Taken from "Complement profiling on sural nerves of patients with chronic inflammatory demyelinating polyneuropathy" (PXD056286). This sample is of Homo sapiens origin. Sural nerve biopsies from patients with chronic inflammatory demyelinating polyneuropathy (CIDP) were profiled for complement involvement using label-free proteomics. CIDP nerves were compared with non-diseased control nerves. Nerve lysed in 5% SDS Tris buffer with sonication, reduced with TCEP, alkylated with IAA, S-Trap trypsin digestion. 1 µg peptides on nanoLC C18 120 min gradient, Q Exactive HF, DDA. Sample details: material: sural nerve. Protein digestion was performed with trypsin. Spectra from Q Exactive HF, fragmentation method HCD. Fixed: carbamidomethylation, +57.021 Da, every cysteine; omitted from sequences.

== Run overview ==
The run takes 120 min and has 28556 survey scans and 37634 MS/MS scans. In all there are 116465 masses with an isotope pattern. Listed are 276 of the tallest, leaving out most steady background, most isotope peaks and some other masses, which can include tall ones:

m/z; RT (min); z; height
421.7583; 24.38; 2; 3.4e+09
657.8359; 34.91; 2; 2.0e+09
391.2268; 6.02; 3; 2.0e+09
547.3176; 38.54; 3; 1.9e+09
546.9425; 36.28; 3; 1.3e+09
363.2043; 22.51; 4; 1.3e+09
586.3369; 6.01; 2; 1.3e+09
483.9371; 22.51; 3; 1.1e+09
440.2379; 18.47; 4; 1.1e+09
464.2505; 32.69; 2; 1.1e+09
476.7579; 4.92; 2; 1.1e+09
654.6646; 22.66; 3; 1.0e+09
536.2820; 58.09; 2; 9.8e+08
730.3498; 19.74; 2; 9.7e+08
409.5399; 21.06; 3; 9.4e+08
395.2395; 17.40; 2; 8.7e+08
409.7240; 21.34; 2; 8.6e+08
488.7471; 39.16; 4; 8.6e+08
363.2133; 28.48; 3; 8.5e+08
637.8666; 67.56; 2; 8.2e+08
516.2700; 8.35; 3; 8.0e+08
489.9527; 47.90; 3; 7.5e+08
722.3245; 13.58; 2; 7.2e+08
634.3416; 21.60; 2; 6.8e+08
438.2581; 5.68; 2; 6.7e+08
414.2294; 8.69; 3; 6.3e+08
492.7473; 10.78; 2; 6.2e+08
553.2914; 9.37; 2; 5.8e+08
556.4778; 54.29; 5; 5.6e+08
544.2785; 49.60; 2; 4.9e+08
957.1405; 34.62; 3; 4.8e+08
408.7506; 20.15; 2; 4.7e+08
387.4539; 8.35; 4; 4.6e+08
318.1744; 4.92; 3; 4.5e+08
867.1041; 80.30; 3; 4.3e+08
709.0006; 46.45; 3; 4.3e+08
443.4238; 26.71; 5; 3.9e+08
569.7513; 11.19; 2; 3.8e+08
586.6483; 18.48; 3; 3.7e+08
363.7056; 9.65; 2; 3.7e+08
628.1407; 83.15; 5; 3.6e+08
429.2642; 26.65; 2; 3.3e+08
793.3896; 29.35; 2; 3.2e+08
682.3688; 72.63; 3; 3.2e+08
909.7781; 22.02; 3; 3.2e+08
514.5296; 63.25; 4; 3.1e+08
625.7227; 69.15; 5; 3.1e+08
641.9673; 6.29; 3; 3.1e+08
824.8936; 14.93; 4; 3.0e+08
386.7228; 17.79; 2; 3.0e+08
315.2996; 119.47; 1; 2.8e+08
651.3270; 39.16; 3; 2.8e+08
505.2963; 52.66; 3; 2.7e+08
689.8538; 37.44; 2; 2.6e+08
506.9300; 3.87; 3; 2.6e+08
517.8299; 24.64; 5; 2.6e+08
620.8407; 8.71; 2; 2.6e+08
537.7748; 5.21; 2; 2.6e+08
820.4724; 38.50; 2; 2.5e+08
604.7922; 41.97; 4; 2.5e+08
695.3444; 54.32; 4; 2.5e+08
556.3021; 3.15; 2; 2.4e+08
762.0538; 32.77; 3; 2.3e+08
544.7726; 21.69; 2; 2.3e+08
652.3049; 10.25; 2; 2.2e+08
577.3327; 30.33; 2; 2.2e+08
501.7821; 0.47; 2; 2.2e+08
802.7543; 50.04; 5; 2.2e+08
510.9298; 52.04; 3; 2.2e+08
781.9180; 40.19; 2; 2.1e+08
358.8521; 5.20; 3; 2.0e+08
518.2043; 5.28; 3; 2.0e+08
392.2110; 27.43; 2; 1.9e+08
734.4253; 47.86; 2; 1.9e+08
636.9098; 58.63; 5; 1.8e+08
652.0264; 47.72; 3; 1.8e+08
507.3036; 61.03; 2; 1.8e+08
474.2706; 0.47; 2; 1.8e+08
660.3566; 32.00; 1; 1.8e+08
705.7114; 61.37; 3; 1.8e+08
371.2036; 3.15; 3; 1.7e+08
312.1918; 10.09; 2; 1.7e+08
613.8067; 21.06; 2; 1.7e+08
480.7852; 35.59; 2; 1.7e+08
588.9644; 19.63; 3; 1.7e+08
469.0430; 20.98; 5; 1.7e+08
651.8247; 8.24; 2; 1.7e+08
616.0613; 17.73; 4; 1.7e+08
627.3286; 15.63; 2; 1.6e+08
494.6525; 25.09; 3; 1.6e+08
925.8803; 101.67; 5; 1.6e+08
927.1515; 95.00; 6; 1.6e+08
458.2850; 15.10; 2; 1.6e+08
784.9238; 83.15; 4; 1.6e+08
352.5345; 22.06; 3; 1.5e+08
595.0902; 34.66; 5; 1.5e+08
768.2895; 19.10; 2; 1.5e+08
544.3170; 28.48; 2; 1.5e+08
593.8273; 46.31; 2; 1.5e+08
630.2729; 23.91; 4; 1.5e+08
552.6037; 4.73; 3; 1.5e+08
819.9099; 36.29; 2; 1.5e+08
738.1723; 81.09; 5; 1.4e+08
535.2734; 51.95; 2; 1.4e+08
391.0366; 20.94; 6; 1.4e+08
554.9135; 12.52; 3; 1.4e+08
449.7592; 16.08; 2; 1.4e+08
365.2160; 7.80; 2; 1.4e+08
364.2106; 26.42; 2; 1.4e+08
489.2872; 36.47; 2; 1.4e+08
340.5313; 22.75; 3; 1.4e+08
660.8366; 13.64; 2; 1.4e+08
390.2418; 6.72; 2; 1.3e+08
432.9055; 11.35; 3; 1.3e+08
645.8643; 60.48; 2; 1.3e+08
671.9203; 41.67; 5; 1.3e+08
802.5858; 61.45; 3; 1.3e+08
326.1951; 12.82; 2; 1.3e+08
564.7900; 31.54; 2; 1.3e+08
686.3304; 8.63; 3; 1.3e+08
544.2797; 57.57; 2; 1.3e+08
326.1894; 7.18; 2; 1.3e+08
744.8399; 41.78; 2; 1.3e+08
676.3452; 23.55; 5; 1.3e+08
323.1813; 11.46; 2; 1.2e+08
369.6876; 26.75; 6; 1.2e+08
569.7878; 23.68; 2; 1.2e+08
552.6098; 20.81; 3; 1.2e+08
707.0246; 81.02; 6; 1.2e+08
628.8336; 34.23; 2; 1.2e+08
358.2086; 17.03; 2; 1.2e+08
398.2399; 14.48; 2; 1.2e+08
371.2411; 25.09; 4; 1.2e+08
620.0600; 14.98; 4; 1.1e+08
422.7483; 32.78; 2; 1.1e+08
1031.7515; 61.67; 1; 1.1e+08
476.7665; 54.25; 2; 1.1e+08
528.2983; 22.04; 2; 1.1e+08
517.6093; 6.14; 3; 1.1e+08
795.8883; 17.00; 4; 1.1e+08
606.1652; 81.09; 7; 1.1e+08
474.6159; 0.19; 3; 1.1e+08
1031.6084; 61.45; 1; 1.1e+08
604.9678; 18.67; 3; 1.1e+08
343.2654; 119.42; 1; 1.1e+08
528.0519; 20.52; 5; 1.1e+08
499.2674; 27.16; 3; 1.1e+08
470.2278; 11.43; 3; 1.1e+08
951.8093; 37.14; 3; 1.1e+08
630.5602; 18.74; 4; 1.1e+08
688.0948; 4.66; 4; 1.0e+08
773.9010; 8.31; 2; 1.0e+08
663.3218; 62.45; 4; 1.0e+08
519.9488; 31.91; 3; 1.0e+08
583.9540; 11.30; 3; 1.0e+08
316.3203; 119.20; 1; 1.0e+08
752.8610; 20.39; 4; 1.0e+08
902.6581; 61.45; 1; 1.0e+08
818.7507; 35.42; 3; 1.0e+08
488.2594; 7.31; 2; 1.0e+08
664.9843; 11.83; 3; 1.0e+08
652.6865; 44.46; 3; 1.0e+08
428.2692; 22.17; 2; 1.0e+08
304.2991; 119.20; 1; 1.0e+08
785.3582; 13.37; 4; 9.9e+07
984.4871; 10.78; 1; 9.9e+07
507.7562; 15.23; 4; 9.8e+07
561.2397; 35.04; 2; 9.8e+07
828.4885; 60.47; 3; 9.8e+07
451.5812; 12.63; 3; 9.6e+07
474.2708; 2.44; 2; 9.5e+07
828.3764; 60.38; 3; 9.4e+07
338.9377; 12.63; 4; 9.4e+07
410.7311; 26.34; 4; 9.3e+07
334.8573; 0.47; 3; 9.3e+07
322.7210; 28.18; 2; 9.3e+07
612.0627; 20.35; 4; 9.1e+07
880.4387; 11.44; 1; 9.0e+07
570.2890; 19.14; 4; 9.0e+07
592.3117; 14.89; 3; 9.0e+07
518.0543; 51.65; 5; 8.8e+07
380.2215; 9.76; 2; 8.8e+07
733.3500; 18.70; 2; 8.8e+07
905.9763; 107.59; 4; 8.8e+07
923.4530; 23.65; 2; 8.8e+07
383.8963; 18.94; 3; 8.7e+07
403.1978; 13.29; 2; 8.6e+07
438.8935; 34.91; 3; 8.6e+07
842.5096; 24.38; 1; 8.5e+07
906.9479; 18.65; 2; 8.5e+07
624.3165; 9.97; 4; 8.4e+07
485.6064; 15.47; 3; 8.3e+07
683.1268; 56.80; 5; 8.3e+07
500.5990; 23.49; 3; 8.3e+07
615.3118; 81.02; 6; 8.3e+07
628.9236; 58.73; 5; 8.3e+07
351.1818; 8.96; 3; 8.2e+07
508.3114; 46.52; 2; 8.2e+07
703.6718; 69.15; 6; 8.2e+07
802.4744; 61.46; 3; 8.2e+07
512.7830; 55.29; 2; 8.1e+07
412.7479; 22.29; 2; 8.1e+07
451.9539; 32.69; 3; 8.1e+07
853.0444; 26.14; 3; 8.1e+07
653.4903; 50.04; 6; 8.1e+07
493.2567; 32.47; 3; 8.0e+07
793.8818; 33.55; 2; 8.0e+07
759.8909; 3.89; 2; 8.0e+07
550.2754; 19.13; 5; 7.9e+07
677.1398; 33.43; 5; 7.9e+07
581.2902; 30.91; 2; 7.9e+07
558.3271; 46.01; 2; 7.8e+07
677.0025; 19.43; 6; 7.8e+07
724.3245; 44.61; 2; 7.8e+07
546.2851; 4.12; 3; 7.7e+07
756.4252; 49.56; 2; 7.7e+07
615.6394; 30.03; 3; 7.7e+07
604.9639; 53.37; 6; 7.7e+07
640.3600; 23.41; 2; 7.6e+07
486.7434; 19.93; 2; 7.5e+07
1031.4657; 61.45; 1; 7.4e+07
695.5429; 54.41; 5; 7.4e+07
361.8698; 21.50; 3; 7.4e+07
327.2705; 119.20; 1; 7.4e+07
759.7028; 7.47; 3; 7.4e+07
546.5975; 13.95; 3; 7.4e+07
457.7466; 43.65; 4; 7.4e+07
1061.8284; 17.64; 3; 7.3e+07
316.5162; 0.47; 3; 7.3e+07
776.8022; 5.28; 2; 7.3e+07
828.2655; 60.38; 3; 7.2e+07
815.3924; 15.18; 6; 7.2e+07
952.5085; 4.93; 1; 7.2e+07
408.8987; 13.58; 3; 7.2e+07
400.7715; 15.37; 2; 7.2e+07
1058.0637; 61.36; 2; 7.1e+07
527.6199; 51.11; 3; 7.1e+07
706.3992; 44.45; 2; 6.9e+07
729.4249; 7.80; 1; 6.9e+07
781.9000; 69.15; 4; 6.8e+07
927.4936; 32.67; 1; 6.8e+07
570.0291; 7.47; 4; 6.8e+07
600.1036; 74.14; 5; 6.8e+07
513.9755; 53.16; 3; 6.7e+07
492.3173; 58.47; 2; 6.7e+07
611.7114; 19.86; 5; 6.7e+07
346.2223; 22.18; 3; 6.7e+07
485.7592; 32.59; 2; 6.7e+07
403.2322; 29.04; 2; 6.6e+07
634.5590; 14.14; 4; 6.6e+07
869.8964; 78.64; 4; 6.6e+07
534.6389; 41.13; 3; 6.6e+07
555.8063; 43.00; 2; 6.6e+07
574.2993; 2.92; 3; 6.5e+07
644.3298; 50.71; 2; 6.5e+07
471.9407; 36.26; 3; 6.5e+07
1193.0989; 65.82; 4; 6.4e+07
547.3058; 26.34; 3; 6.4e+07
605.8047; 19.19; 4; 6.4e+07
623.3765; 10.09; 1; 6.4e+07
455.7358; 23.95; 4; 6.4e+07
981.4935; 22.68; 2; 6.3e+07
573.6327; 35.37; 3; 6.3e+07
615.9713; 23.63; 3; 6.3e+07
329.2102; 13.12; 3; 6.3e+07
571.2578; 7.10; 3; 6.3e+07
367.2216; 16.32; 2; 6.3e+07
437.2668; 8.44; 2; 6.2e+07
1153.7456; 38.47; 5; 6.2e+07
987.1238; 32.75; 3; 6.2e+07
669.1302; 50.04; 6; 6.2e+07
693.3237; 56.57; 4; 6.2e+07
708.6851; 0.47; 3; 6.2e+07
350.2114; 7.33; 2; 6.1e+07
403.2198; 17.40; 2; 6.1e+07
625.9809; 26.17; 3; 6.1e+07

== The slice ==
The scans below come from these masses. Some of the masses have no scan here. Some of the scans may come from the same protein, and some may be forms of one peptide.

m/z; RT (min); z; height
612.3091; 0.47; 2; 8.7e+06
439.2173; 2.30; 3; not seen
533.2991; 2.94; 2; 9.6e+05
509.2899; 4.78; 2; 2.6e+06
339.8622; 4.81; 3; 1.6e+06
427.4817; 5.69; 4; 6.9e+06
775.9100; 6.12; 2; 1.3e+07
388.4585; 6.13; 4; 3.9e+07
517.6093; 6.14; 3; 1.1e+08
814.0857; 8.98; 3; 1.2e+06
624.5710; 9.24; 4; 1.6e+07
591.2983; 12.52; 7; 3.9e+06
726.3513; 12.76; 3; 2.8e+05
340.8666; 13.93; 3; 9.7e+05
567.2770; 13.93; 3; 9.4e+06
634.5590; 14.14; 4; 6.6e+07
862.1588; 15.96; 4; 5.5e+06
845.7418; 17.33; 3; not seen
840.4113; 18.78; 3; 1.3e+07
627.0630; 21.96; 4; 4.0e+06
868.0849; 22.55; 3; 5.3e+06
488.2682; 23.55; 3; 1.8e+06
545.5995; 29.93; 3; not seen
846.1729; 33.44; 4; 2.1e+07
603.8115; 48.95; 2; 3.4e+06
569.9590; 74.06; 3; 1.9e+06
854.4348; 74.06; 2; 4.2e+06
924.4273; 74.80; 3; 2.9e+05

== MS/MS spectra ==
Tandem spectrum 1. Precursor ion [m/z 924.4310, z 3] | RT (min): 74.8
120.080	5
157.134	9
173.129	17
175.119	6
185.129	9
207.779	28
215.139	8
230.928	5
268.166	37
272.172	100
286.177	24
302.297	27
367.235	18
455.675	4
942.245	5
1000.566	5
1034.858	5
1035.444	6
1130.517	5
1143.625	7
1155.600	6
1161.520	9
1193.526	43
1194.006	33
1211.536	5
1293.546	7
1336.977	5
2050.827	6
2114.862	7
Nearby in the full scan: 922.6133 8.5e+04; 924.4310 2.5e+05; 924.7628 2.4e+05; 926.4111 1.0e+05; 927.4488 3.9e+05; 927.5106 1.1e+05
Peptide matches: {"ALTVPELTQQMFDSKNM(+15.99)MAACDPR picked at isotope +1": 0.30, "ALTVPELTQQMFDSKNMM(+15.99)AACDPR picked at isotope +1": 0.30}
Positional isomers that this scan does not fully resolve.
Explained peaks, assuming the first:
* 120.080 = imm(F)
* 157.134 = a2+
* 175.119 = y1+
* 185.129 = b2+
* 215.139 = int LT
* 268.166 = b3-H2O+
* 272.172 = y2+
* 286.177 = b3+
* 367.235 = b4-H2O+
* 1161.520 = y20-CH4SO++
* 1193.526 = y20++

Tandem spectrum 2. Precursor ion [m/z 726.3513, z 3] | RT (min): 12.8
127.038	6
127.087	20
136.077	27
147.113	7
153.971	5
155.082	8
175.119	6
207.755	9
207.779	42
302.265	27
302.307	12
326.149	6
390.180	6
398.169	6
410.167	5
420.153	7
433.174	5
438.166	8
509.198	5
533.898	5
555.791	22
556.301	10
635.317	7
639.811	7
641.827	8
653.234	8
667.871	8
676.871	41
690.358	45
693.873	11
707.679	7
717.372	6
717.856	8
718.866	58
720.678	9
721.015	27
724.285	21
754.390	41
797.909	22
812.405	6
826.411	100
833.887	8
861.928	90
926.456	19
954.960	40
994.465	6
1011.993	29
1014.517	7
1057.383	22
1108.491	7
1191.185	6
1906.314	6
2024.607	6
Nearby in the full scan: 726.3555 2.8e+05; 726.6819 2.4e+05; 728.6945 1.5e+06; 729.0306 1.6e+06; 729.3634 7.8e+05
Peptide matches: {"GPNGEAGSAGPP(+15.99)GPP(+15.99)GLRGSP(+15.99)GSR": 0.30}
Explained peaks:
* 127.087 = a2+
* 155.082 = b2+
* 175.119 = y1+
* 326.149 = b4+
* 398.169 = int PNGE
* 438.166 = b5-NH3+
* 509.198 = b6-NH3+
* 641.827 = y13++
* 690.358 = y14++
* 718.866 = y15++
* 720.678 = prec-NH3+++
* 724.285 = b9-NH3+
* 754.390 = y16++
* 797.909 = y17++
* 826.411 = y18++
* 861.928 = y19++
* 926.456 = y20++
* 954.960 = y21++
* 1011.993 = y22++

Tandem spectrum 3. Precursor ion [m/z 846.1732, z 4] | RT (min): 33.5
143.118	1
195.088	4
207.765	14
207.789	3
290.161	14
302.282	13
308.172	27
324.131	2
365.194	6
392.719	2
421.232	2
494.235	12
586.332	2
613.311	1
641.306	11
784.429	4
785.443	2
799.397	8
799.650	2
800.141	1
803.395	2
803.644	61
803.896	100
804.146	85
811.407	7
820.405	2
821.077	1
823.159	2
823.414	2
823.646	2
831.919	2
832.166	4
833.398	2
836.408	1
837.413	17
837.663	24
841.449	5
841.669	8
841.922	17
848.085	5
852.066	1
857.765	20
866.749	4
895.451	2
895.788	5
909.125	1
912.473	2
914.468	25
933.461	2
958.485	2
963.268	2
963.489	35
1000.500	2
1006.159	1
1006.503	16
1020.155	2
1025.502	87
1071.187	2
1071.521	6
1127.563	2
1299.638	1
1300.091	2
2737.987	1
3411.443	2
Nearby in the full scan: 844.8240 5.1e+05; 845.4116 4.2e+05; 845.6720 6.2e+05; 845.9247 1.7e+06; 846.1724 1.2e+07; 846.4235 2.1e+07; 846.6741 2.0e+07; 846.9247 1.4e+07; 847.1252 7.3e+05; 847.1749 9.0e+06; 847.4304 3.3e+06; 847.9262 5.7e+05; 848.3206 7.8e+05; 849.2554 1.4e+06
Peptide matches: {"GLHGEFGLP(+15.99)GPAGPRGERGPP(+15.99)GESGAAGPTGPIGSR": 0.30}
Explained peaks:
* 143.118 = a2+
* 195.088 = int HG
* 290.161 = b3-H2O+
* 308.172 = b3+
* 324.131 = int HGE
* 365.194 = b4+
* 392.719 = y8++
* 421.232 = y9++
* 494.235 = b5+
* 586.332 = y6+
* 613.311 = a6+
* 641.306 = b6+
* 784.429 = y8+
* 803.644 = y34++++
* 803.896 = y34++++ isotope
* 804.146 = y34++++ 2nd isotope
* 811.407 = b8+
* 823.414 = b17++
* 831.919 = y35++++
* 832.166 = y35++++ isotope
* 841.449 = y9+
* 841.669 = prec-H2O++++
* 841.922 = prec-NH3++++
* 857.765 = y28+++
* 866.749 = b28+++
* 895.451 = y29+++
* 895.788 = y29+++ isotope
* 912.473 = y10+
* 914.468 = y30+++
* 933.461 = y20++
* 963.489 = y31+++
* 1006.503 = y32+++
* 1025.502 = y33+++
* 1071.187 = y34+++
* 1071.521 = y34+++ isotope
* 1127.563 = y13+
* 1299.638 = b28++

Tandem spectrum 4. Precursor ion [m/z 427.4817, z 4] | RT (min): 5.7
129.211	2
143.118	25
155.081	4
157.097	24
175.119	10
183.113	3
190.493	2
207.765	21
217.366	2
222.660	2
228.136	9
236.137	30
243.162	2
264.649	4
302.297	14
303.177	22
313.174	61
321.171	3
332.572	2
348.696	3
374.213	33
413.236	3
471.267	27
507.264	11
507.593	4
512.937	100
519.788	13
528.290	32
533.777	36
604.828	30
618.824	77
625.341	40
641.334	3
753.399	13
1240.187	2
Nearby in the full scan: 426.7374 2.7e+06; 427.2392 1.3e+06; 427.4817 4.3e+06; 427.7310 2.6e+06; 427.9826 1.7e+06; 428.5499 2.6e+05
Peptide matches: not identified

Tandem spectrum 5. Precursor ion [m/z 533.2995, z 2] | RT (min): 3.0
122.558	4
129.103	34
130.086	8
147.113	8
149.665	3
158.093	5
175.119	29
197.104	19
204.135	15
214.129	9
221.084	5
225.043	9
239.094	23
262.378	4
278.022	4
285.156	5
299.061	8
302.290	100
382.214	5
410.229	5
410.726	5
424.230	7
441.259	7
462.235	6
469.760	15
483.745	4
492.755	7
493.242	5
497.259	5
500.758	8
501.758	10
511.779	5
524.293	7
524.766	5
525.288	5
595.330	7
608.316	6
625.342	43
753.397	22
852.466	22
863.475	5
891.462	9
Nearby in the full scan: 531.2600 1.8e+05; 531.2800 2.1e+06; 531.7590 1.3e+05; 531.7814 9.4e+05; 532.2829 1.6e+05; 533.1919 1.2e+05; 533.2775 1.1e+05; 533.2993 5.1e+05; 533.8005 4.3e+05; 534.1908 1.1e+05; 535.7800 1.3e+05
Peptide matches: {"GRVGAPGPAGAR": 0.99}
Explained peaks:
* 158.093 = y1-NH3+
* 175.119 = y1+
* 197.104 = b2-NH3+
* 214.129 = b2+
* 382.214 = b9++
* 410.726 = b10++
* 424.230 = b5-NH3+
* 441.259 = b5+
* 524.293 = prec-H2O++
* 595.330 = b7+
* 608.316 = y7-NH3+
* 625.342 = y7+
* 753.397 = y9+
* 852.466 = y10+
* 891.462 = b11+

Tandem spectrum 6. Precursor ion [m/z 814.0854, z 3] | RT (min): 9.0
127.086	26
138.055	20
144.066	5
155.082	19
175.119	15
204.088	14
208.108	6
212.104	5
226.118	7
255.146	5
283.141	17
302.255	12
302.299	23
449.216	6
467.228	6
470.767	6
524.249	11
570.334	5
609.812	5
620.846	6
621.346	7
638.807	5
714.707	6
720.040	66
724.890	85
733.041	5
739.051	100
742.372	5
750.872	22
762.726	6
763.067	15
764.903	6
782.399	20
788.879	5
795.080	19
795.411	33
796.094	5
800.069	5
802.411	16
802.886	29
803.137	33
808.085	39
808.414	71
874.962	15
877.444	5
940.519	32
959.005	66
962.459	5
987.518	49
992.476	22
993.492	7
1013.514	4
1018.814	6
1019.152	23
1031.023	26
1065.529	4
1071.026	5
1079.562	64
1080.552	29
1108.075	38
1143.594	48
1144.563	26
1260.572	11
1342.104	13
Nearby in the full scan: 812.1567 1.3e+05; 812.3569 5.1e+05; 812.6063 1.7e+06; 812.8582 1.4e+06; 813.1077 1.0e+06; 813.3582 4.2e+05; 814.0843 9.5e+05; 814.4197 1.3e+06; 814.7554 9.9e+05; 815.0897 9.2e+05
Peptide matches: {"GPAGPSGPAGKDGRTGHP(+15.99)GTVGPAGIR": 0.35}
Explained peaks:
* 127.086 = a2+
* 155.082 = b2+
* 175.119 = y1+
* 208.108 = b3-H2O+
* 226.118 = b3+
* 255.146 = a4+
* 283.141 = b4+
* 449.216 = b6-H2O+
* 467.228 = b6+
* 470.767 = y10++
* 524.249 = b7+
* 570.334 = y6+
* 609.812 = y13-NH3++
* 724.890 = y15++
* 739.051 = y24+++
* 750.872 = b17++
* 762.726 = y25+++
* 763.067 = y25+++ isotope
* 782.399 = y16++
* 795.080 = y26+++
* 795.411 = y26+++ isotope
* 808.085 = prec-H2O+++
* 808.414 = prec-NH3+++
* 874.962 = y18++
* 877.444 = b11+
* 940.519 = y10+
* 959.005 = y20++
* 987.518 = y21++
* 992.476 = b12+
* 1031.023 = y22++
* 1071.026 = y23-NH3++
* 1079.562 = y23++
* 1108.075 = y24++
* 1143.594 = y25++

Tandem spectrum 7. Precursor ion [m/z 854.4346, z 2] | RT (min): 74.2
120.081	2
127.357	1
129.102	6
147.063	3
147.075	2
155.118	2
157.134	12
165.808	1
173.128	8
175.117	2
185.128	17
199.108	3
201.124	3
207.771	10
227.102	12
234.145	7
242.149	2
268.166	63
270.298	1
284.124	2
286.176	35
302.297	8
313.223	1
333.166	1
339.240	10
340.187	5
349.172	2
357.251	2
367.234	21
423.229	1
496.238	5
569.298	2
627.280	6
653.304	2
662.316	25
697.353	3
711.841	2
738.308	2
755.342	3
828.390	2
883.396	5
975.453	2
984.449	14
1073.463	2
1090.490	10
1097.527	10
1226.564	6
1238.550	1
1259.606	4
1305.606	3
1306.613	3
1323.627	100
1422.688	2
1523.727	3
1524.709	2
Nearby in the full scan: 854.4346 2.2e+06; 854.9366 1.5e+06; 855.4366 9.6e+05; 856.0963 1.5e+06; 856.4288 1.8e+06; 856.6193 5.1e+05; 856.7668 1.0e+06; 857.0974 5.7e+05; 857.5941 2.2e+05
Peptide matches: {"ALTVPELTQQMFDSK": 0.99}
Explained peaks:
* 120.081 = imm(F)
* 129.102 = y1-H2O+
* 157.134 = a2+
* 173.128 = int TV-CO
* 185.128 = b2+
* 199.108 = int PE-CO
* 201.124 = int TV
* 227.102 = int PE
* 234.145 = y2+
* 268.166 = b3-H2O+
* 286.176 = b3+
* 340.187 = int PEL
* 349.172 = y3+
* 367.234 = b4-H2O+
* 496.238 = y4+
* 627.280 = y5+
* 653.304 = y11-H2O++
* 662.316 = y11++
* 697.353 = int PELTQQ
* 711.841 = y12++
* 738.308 = y6-NH3+
* 755.342 = y6+
* 883.396 = y7+
* 984.449 = y8+
* 1097.527 = y9+
* 1226.564 = y10+
* 1305.606 = y11-H2O+
* 1306.613 = y11-NH3+
* 1323.627 = y11+
* 1422.688 = y12+
* 1523.727 = y13+

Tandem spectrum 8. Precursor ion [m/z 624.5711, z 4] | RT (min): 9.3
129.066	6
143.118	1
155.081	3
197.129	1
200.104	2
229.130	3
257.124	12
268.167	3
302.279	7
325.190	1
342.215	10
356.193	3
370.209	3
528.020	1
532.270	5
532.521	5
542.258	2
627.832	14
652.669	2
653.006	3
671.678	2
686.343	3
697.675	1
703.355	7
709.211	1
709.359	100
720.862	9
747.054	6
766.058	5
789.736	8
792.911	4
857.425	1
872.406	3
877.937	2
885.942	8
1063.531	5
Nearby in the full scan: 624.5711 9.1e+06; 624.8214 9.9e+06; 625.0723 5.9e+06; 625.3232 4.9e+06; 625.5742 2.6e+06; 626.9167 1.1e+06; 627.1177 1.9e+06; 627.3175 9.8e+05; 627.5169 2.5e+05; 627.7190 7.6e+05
Peptide matches: unassigned

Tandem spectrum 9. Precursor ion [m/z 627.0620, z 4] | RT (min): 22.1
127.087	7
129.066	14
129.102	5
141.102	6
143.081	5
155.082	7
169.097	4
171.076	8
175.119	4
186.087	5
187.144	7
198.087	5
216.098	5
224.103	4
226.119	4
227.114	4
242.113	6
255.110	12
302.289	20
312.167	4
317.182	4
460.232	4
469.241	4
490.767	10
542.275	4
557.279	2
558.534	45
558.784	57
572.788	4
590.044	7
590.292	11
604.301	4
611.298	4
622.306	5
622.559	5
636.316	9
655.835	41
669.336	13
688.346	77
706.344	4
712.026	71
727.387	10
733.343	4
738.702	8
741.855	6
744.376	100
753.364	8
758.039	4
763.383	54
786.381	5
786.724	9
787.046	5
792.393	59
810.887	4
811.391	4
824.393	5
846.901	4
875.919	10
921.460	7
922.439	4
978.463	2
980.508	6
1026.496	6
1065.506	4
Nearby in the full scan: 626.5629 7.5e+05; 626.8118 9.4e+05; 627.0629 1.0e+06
Peptide matches: {"GASGPAGVRGPNGDAGRP(+15.99)GEPGLMGPR picked at isotope +2": 0.95}
Explained peaks:
* 127.087 = int GP-CO
* 129.066 = b2+
* 141.102 = int PA-CO
* 143.081 = int P(+15.99)G-CO
* 155.082 = int GP
* 169.097 = int PA
* 171.076 = int P(+15.99)G
* 175.119 = y1+
* 198.087 = b3-H2O+
* 216.098 = b3+
* 224.103 = int SGP-H2O
* 226.119 = int GPA
* 242.113 = int SGP
* 255.110 = b4-H2O+
* 312.167 = y3-NH3+
* 460.232 = y4+
* 572.788 = y24++++
* 622.306 = prec-NH3++++
* 622.559 = prec-NH3++++ isotope
* 636.316 = y19+++
* 655.835 = y13++
* 669.336 = y20+++
* 688.346 = y21+++
* 712.026 = y22+++
* 727.387 = y7+
* 733.343 = y15-NH3++
* 741.855 = y15++
* 744.376 = y23+++
* 763.383 = y24+++
* 792.393 = y25+++
* 824.393 = b19++
* 875.919 = y18++
* 1026.496 = y10+

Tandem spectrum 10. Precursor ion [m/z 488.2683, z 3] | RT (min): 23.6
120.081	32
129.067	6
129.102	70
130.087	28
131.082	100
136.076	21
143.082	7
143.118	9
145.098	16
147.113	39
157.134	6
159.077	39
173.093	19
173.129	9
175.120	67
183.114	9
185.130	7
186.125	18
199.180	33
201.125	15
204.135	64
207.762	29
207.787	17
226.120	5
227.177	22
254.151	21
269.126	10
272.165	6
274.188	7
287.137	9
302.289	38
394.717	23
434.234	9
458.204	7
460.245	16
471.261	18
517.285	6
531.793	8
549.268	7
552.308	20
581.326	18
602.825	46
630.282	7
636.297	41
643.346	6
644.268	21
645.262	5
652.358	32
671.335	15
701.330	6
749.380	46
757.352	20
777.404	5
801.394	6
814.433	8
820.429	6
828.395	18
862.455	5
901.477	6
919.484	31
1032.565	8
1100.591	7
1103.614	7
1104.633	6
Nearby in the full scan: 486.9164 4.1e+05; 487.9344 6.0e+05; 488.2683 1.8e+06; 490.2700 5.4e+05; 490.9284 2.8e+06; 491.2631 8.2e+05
Peptide matches: {"ASVRTQWTTAAAAK picked at isotope +1": 0.45}
Explained peaks:
* 129.102 = y1-H2O+
* 130.087 = y1-NH3+
* 131.082 = a2+
* 145.098 = y3++
* 147.113 = y1+
* 159.077 = b2+
* 201.125 = y2-NH3+
* 602.825 = y11++
* 643.346 = b6+
* 652.358 = y12++

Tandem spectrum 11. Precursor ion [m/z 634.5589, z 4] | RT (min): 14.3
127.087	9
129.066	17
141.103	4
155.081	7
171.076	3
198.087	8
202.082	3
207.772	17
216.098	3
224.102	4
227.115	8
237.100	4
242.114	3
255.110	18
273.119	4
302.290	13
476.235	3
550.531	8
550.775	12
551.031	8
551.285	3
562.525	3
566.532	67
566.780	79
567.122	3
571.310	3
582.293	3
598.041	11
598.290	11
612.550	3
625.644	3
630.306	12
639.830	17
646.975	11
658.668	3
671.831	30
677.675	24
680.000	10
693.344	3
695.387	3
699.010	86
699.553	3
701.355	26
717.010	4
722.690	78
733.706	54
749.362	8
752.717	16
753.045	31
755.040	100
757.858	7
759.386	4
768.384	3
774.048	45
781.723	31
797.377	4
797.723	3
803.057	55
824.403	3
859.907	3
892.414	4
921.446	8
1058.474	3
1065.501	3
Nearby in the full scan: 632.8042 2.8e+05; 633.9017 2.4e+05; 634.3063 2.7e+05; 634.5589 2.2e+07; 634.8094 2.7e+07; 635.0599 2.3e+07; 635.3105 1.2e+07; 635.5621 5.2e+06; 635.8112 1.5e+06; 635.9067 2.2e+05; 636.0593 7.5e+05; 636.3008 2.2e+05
Peptide matches: {"GASGPAGVRGPNGDAGRP(+15.99)GEP(+15.99)GLM(+15.99)GPR": 0.60, "GASGPAGVRGPNGDAGRP(+15.99)GEP(+15.99)GLMGP(+15.99)R": 0.05}
Positional isomers that this scan does not fully resolve.
Explained peaks, assuming the first:
* 127.087 = int GP-CO
* 129.066 = b2+
* 155.081 = int GP
* 171.076 = int P(+15.99)G
* 198.087 = b3-H2O+
* 216.098 = b3+
* 224.102 = int SGP-H2O
* 242.114 = int SGP
* 255.110 = b4-H2O+
* 273.119 = b4+
* 476.235 = y4+
* 630.306 = prec-NH3++++
* 639.830 = y13-CH4SO++
* 646.975 = y19+++
* 671.831 = y13++
* 680.000 = y20+++
* 695.387 = y7-CH4SO+
* 699.010 = y21+++
* 722.690 = y22+++
* 755.040 = y23+++
* 757.858 = y15++
* 759.386 = y7+
* 774.048 = y24+++
* 803.057 = y25+++
* 824.403 = b19++

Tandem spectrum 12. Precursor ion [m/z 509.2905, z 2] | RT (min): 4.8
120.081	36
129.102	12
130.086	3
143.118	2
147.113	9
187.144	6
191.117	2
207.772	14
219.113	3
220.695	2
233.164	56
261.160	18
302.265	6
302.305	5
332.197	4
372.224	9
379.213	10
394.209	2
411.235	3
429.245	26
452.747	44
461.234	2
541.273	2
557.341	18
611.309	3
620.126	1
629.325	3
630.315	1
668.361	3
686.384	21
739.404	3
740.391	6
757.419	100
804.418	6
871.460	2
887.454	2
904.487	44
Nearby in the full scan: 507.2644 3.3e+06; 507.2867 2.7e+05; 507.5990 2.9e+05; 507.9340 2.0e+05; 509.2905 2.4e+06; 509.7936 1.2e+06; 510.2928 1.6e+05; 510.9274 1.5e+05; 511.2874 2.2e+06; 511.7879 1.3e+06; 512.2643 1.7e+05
Peptide matches: {"IFAEKGPQK": 0.99}
Explained peaks:
* 120.081 = imm(F)
* 129.102 = y1-H2O+
* 130.086 = y1-NH3+
* 147.113 = y1+
* 191.117 = int FA-CO
* 219.113 = int FA
* 233.164 = a2+
* 261.160 = b2+
* 332.197 = b3+
* 372.224 = y3+
* 379.213 = y7++
* 411.235 = y4-H2O+
* 429.245 = y4+
* 452.747 = y8++
* 461.234 = b4+
* 557.341 = y5+
* 629.325 = b6-NH3+
* 686.384 = y6+
* 739.404 = y7-H2O+
* 740.391 = y7-NH3+
* 757.419 = y7+
* 871.460 = b8+
* 887.454 = y8-NH3+
* 904.487 = y8+

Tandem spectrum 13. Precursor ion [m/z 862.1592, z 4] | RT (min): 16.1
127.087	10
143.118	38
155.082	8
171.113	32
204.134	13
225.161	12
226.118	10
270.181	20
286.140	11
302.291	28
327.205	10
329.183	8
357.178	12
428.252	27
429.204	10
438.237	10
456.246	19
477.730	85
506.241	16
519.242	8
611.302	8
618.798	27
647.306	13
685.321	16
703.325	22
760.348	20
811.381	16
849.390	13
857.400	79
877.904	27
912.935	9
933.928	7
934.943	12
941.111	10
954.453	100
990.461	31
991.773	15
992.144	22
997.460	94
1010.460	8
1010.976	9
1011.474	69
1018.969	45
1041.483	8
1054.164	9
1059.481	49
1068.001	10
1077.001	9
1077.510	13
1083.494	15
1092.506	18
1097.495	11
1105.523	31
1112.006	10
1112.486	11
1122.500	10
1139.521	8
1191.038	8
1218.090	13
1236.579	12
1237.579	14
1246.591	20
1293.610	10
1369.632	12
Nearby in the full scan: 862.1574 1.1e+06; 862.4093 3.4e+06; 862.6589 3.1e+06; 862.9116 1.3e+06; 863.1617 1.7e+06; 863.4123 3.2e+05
Peptide matches: {"GLVGEP(+15.99)GPAGSKGESGNKGEP(+15.99)GSAGPQGPPGPSGEEGK": 0.30}
Explained peaks:
* 127.087 = int GP-CO
* 143.118 = a2+
* 155.082 = int GP
* 171.113 = b2+
* 204.134 = y2+
* 226.118 = int PQ
* 270.181 = b3+
* 286.140 = int VGE
* 327.205 = b4+
* 428.252 = a5+
* 429.204 = y9++
* 438.237 = b5-H2O+
* 456.246 = b5+
* 477.730 = y10++
* 506.241 = y11++
* 519.242 = y5+
* 618.798 = y13++
* 647.306 = y14++
* 685.321 = y7-H2O+
* 703.325 = y7+
* 760.348 = y8+
* 811.381 = y18++
* 857.400 = y9+
* 912.935 = b20++
* 954.453 = y10+
* 997.460 = y33+++
* 1011.474 = y11+
* 1041.483 = b23++
* 1059.481 = y35+++
* 1068.001 = b24-H2O++
* 1077.001 = b24++
* 1077.510 = b24++ isotope
* 1092.506 = y36+++
* 1097.495 = y24++
* 1105.523 = b25++
* 1122.500 = y12-NH3+
* 1139.521 = y12+
* 1218.090 = b27++
* 1236.579 = y13+
* 1237.579 = b28-H2O++
* 1246.591 = b28++
* 1293.610 = y14+

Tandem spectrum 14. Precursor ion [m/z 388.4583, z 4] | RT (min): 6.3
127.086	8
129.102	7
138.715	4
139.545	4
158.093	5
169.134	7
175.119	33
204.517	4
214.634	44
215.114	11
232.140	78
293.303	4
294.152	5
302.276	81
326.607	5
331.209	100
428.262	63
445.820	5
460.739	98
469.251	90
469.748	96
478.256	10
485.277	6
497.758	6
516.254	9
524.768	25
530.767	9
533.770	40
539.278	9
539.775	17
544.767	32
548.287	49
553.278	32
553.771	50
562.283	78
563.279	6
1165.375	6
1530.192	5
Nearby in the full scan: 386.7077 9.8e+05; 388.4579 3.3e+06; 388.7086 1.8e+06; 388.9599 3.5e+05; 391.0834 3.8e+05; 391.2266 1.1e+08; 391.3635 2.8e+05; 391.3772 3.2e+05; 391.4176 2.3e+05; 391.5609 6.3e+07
Peptide matches: {"EGLRGPRGDQGPVGR": 0.99}
Explained peaks:
* 158.093 = y1-NH3+
* 175.119 = y1+
* 214.634 = y4++
* 215.114 = y2-NH3+
* 232.140 = y2+
* 331.209 = y3+
* 428.262 = y4+
* 460.739 = b9-H2O++
* 469.748 = b9++
* 524.768 = b10-H2O++
* 533.770 = b10++
* 539.278 = y11-H2O++
* 539.775 = y11-NH3++
* 548.287 = y11++
* 553.278 = b11-H2O++
* 553.771 = b11-NH3++
* 562.283 = b11++

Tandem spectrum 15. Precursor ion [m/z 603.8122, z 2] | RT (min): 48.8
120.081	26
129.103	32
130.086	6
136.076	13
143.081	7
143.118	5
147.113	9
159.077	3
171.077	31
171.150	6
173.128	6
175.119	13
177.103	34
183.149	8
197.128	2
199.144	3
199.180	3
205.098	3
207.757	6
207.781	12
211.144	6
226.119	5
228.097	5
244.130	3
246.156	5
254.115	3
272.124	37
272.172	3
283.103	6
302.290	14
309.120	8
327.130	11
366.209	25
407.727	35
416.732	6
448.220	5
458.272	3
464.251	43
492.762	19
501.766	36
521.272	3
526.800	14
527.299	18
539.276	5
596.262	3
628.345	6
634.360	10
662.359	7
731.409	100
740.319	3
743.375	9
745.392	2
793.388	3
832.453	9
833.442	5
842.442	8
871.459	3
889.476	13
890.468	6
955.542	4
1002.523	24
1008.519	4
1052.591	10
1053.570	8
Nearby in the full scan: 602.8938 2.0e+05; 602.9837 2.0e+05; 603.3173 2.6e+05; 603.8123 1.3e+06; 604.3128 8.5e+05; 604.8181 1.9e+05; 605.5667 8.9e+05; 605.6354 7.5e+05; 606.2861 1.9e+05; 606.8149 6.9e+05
Peptide matches: {"GFP(+15.99)GTPGLP(+15.99)GFK": 0.75}
Explained peaks:
* 120.081 = imm(F)
* 129.103 = y1-H2O+
* 130.086 = y1-NH3+
* 143.081 = int P(+15.99)G-CO
* 147.113 = y1+
* 159.077 = int GT
* 171.077 = int P(+15.99)G
* 177.103 = a2+
* 205.098 = b2+
* 254.115 = int P(+15.99)GT-H2O
* 272.124 = int P(+15.99)GT
* 366.209 = y7++
* 407.727 = y8-H2O++
* 416.732 = y8++
* 464.251 = y4+
* 492.762 = y10-H2O++
* 501.766 = y10++
* 634.360 = y6+
* 731.409 = y7+
* 743.375 = b8+
* 832.453 = y8+
* 871.459 = y9-H2O+
* 889.476 = y9+
* 1002.523 = y10+

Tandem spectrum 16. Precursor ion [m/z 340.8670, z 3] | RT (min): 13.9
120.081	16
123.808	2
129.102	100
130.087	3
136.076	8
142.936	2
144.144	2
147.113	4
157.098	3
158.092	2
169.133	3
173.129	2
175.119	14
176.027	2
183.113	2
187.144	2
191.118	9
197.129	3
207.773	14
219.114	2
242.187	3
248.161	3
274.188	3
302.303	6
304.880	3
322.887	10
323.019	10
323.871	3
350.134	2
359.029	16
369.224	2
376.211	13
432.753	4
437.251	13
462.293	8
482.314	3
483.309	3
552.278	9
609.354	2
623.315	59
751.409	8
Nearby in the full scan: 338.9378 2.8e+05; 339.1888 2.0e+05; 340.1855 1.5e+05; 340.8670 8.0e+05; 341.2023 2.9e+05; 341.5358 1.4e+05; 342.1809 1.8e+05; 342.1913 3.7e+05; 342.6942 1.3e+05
Peptide matches: {"GVLKADYVR": 0.99}
Explained peaks:
* 129.102 = a2+
* 136.076 = imm(Y)
* 157.098 = b2+
* 158.092 = y1-NH3+
* 175.119 = y1+
* 242.187 = a3+
* 274.188 = y2+
* 350.134 = int ADY
* 376.211 = y6++
* 432.753 = y7++
* 437.251 = y3+
* 552.278 = y4+
* 623.315 = y5+
* 751.409 = y6+

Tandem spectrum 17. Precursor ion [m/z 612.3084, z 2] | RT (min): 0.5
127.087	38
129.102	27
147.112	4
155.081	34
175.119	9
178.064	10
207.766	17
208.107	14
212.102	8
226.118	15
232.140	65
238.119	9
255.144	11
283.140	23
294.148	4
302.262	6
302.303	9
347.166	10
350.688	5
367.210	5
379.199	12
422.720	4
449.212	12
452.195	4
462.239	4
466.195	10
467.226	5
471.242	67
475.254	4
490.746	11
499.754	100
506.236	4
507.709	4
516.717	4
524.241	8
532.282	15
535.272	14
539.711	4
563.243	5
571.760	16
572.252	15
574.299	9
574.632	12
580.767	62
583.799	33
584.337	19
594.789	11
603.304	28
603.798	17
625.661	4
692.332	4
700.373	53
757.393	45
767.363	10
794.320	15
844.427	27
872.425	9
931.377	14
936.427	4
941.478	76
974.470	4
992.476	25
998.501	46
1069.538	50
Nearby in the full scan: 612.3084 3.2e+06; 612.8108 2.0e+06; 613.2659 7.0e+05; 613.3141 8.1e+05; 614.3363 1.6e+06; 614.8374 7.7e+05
Peptide matches: {"GPAGPSGPAGKDGR": 0.99}
Explained peaks:
* 127.087 = a2+
* 155.081 = b2+
* 175.119 = y1+
* 208.107 = b3-H2O+
* 226.118 = b3+
* 232.140 = y2+
* 255.144 = a4+
* 283.140 = b4+
* 347.166 = y3+
* 350.688 = y7++
* 379.199 = y8++
* 422.720 = y9++
* 449.212 = b6-H2O+
* 462.239 = y10-H2O++
* 467.226 = b6+
* 471.242 = y10++
* 490.746 = y11-H2O++
* 499.754 = y11++
* 506.236 = b7-H2O+
* 524.241 = b7+
* 532.282 = y5+
* 535.272 = y12++
* 583.799 = y13++
* 603.304 = prec-H2O++
* 603.798 = prec-NH3++
* 692.332 = b9+
* 700.373 = y7+
* 757.393 = y8+
* 844.427 = y9+
* 941.478 = y10+
* 974.470 = b12-H2O+
* 992.476 = b12+
* 998.501 = y11+
* 1069.538 = y12+

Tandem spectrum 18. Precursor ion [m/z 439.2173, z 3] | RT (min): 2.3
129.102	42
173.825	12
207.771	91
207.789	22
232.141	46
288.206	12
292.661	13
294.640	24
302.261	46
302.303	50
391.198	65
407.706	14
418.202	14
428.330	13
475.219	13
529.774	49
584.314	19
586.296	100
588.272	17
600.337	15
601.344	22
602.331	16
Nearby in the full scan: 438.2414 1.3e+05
Peptide matches: {"GSP(+15.99)GSRGLP(+15.99)GADGR": 0.40}
Explained peaks:
* 232.141 = y2+
* 294.640 = y6++
* 391.198 = y12+++
* 418.202 = y4+
* 475.219 = y5+
* 529.774 = y11++
* 584.314 = int P(+15.99)GSRGL
* 586.296 = y12++
* 588.272 = y6+

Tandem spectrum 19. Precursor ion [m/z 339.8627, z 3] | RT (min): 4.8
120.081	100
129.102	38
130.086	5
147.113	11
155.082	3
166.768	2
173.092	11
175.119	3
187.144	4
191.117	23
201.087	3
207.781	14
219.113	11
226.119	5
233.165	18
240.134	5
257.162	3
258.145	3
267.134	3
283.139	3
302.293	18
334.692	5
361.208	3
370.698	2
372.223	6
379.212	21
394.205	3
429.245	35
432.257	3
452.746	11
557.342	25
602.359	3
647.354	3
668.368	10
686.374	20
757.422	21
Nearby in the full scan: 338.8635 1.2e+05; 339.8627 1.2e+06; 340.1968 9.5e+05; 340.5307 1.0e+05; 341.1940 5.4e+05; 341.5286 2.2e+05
The same neutral mass as scan 12, in a different charge state and at about the same time. Shared peaks include scan 12's y1+, y3+, y4+, y5+, y6+, y7+, y7++ and y8++.
Peptide matches: {"IFAEKGPQK": 0.99}
Explained peaks:
* 120.081 = imm(F)
* 129.102 = y1-H2O+
* 130.086 = y1-NH3+
* 147.113 = y1+
* 155.082 = int GP
* 173.092 = int AE-CO
* 191.117 = int FA-CO
* 201.087 = int AE
* 219.113 = int FA
* 226.119 = int PQ
* 233.165 = a2+
* 257.162 = y2-H2O+
* 258.145 = y2-NH3+
* 283.139 = int GPQ
* 334.692 = y6-H2O++
* 370.698 = y7-NH3++
* 372.223 = y3+
* 379.212 = y7++
* 429.245 = y4+
* 452.746 = y8++
* 557.342 = y5+
* 668.368 = y6-H2O+
* 686.374 = y6+
* 757.422 = y7+

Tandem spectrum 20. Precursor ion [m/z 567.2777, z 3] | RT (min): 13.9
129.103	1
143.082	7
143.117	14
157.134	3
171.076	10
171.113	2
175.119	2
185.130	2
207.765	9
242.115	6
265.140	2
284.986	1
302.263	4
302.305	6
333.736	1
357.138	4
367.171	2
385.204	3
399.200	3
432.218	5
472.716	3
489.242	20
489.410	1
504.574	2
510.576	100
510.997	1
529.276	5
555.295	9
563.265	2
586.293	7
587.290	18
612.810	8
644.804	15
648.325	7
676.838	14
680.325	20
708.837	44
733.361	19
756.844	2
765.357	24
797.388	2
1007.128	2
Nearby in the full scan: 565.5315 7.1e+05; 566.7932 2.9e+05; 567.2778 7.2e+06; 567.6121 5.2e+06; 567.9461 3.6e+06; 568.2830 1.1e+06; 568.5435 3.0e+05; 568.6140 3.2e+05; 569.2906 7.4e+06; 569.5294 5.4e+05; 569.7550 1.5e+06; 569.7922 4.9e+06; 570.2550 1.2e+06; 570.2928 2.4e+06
Peptide matches: {"GLP(+15.99)GADGRAGVM(+15.99)GPP(+15.99)GSR": 0.75}
Explained peaks:
* 143.117 = a2+
* 171.113 = b2+
* 175.119 = y1+
* 242.115 = int P(+15.99)GA
* 265.140 = y5++
* 357.138 = int P(+15.99)GAD
* 367.171 = y7++
* 432.218 = y4+
* 510.576 = y16+++
* 529.276 = y5+
* 555.295 = y12-CH4SO++
* 586.293 = y6+
* 587.290 = y12++
* 612.810 = y13-CH4SO++
* 644.804 = y13++
* 648.325 = y14-CH4SO++
* 676.838 = y15-CH4SO++
* 680.325 = y14++
* 708.837 = y15++
* 733.361 = y16-CH4SO++
* 756.844 = y16-NH3++
* 765.357 = y16++

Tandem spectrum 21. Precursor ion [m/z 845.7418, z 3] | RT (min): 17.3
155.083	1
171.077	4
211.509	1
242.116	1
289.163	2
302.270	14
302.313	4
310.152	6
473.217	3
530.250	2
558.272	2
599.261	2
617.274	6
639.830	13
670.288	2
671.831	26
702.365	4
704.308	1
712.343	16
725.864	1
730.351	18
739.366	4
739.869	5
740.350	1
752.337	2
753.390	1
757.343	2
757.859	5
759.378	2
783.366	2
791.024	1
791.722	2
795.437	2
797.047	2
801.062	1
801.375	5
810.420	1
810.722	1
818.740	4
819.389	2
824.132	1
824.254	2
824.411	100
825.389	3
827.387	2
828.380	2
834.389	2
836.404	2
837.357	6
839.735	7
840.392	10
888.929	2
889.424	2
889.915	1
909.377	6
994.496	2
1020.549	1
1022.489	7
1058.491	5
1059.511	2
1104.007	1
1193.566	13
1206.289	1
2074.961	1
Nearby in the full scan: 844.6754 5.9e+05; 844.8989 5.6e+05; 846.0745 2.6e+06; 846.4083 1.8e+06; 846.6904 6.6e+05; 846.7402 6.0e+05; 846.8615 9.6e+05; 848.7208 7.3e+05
Peptide matches: {"GASGPAGVRGPNGDAGRP(+15.99)GEP(+15.99)GLM(+15.99)GPR": 0.35}
Explained peaks:
* 155.083 = int GP
* 171.077 = int P(+15.99)G
* 639.830 = y13-CH4SO++
* 671.831 = y13++
* 730.351 = b17-H2O++
* 739.366 = b17++
* 739.869 = b17++ isotope
* 753.390 = b9+
* 757.859 = y15++
* 759.378 = y7+
* 810.420 = b10+
* 824.411 = b19++
* 839.735 = prec-H2O+++
* 888.929 = b20++
* 889.424 = b20++ isotope
* 994.496 = y10-CH4SO+
* 1058.491 = y10+
* 1104.007 = b24++
* 1193.566 = b14+

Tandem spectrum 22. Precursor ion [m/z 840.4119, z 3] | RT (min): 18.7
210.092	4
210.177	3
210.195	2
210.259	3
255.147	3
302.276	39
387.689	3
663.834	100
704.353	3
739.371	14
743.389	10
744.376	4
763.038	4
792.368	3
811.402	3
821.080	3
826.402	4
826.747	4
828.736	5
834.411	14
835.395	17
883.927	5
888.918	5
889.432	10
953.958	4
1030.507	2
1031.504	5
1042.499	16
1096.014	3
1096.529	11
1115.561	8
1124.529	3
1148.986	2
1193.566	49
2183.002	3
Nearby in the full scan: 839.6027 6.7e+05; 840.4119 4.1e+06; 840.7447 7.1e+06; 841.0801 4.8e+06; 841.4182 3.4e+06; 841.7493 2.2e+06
Peptide matches: {"GASGPAGVRGPNGDAGRP(+15.99)GEP(+15.99)GLMGPR": 0.35}
Explained peaks:
* 255.147 = y2-NH3+
* 663.834 = y13++
* 739.371 = b17++
* 743.389 = y7+
* 834.411 = prec-H2O+++
* 883.927 = y18++
* 888.918 = b20++
* 1030.507 = b23++
* 1031.504 = y21-NH3++
* 1042.499 = y10+
* 1096.014 = b24++
* 1115.561 = y23-NH3++
* 1124.529 = b25++
* 1193.566 = b14+

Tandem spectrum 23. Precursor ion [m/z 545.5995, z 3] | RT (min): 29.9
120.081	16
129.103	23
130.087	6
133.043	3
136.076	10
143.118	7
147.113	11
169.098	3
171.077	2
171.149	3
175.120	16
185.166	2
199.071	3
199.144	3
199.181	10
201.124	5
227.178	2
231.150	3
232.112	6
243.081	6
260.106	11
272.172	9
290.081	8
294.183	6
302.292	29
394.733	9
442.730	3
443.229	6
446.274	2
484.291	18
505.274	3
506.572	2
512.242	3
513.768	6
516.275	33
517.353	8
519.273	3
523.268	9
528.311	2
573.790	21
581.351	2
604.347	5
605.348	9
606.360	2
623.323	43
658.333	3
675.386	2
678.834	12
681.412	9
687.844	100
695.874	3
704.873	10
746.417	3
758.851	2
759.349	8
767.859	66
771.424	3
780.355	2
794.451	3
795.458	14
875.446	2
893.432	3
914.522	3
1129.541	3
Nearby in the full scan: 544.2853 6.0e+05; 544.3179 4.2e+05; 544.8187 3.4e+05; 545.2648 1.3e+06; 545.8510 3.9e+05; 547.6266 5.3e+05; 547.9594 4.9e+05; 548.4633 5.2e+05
Peptide matches: {"VCEVDNELRICAR picked at isotope +1": 0.99}
Explained peaks:
* 133.043 = imm(C(cam))
* 175.120 = y1+
* 232.112 = a2+
* 260.106 = b2+
* 290.081 = int CE
* 394.733 = y6++
* 512.242 = y12+++
* 516.275 = y8++
* 519.273 = y4+
* 573.790 = y9++
* 623.323 = y10++
* 678.834 = y11-H2O++
* 687.844 = y11++
* 758.851 = y12-H2O++
* 759.349 = y12-NH3++
* 767.859 = y12++
* 771.424 = y6-NH3+
* 1129.541 = y9-NH3+

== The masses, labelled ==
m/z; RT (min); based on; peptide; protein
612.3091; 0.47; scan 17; GPAGPSGPAGKDGR; COL1A2
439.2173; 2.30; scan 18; GSP(+15.99)GSRGLP(+15.99)GADGR (only a guess); COL1A2, if the peptide is right
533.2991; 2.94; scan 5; GRVGAPGPAGAR; COL1A2
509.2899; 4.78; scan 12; IFAEKGPQK; TNC
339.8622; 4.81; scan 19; IFAEKGPQK; TNC
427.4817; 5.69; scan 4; unlabelled; -
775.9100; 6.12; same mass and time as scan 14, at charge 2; EGLRGPRGDQGPVGR; COL1A2
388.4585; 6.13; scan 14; EGLRGPRGDQGPVGR; COL1A2
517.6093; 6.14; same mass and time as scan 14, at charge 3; EGLRGPRGDQGPVGR; COL1A2
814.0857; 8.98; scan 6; GPAGPSGPAGKDGRTGHP(+15.99)GTVGPAGIR (only a guess); COL1A2, if the peptide is right
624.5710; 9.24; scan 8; unlabelled; -
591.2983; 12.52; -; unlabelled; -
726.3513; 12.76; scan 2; GPNGEAGSAGPP(+15.99)GPP(+15.99)GLRGSP(+15.99)GSR (only a guess); COL1A2, if the peptide is right
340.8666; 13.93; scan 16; GVLKADYVR; MYL2
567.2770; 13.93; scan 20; GLP(+15.99)GADGRAGVM(+15.99)GPP(+15.99)GSR (uncertain); COL1A2, if the peptide is right
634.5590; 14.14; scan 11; GASGPAGVRGPNGDAGRP(+15.99)GEP(+15.99)GLM(+15.99)GPR (uncertain); COL1A2, if the peptide is right
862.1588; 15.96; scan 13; GLVGEP(+15.99)GPAGSKGESGNKGEP(+15.99)GSAGPQGPPGPSGEEGK (only a guess); COL1A2, if the peptide is right
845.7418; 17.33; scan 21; GASGPAGVRGPNGDAGRP(+15.99)GEP(+15.99)GLM(+15.99)GPR (only a guess); COL1A2, if the peptide is right
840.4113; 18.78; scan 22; GASGPAGVRGPNGDAGRP(+15.99)GEP(+15.99)GLMGPR (only a guess); COL1A2, if the peptide is right
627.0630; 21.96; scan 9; GASGPAGVRGPNGDAGRP(+15.99)GEPGLMGPR picked at isotope +2; COL1A2
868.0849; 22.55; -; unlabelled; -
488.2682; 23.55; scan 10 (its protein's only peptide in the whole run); ASVRTQWTTAAAAK picked at isotope +1 (only a guess); CFAP119, if the peptide is right (rests on one peptide)
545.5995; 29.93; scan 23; VCEVDNELRICAR picked at isotope +1; SAMHD1
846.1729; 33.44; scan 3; GLHGEFGLP(+15.99)GPAGPRGERGPP(+15.99)GESGAAGPTGPIGSR (only a guess); COL1A2, if the peptide is right
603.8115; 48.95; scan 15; GFP(+15.99)GTPGLP(+15.99)GFK (uncertain); COL1A2, if the peptide is right
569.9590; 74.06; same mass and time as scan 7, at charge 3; ALTVPELTQQMFDSK; TUBB2A (or a close relative)
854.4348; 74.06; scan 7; ALTVPELTQQMFDSK; TUBB2A (or a close relative)
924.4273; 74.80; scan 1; ALTVPELTQQMFDSKNM(+15.99)MAACDPR picked at isotope +1 (only a guess); TUBB2A (or a close relative), if the peptide is right

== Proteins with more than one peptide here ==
- Scans 5, 9, 14 and 17: 4 peptides of Collagen alpha-2(I) chain (COL1A2, P08123). These scans cover residues 223-234, 424-450, 816-830 and 1054-1067 of its 1366 residues. Scans 2, 3, 6, 11, 13, 15, 18, 20, 21 and 22 may belong here too.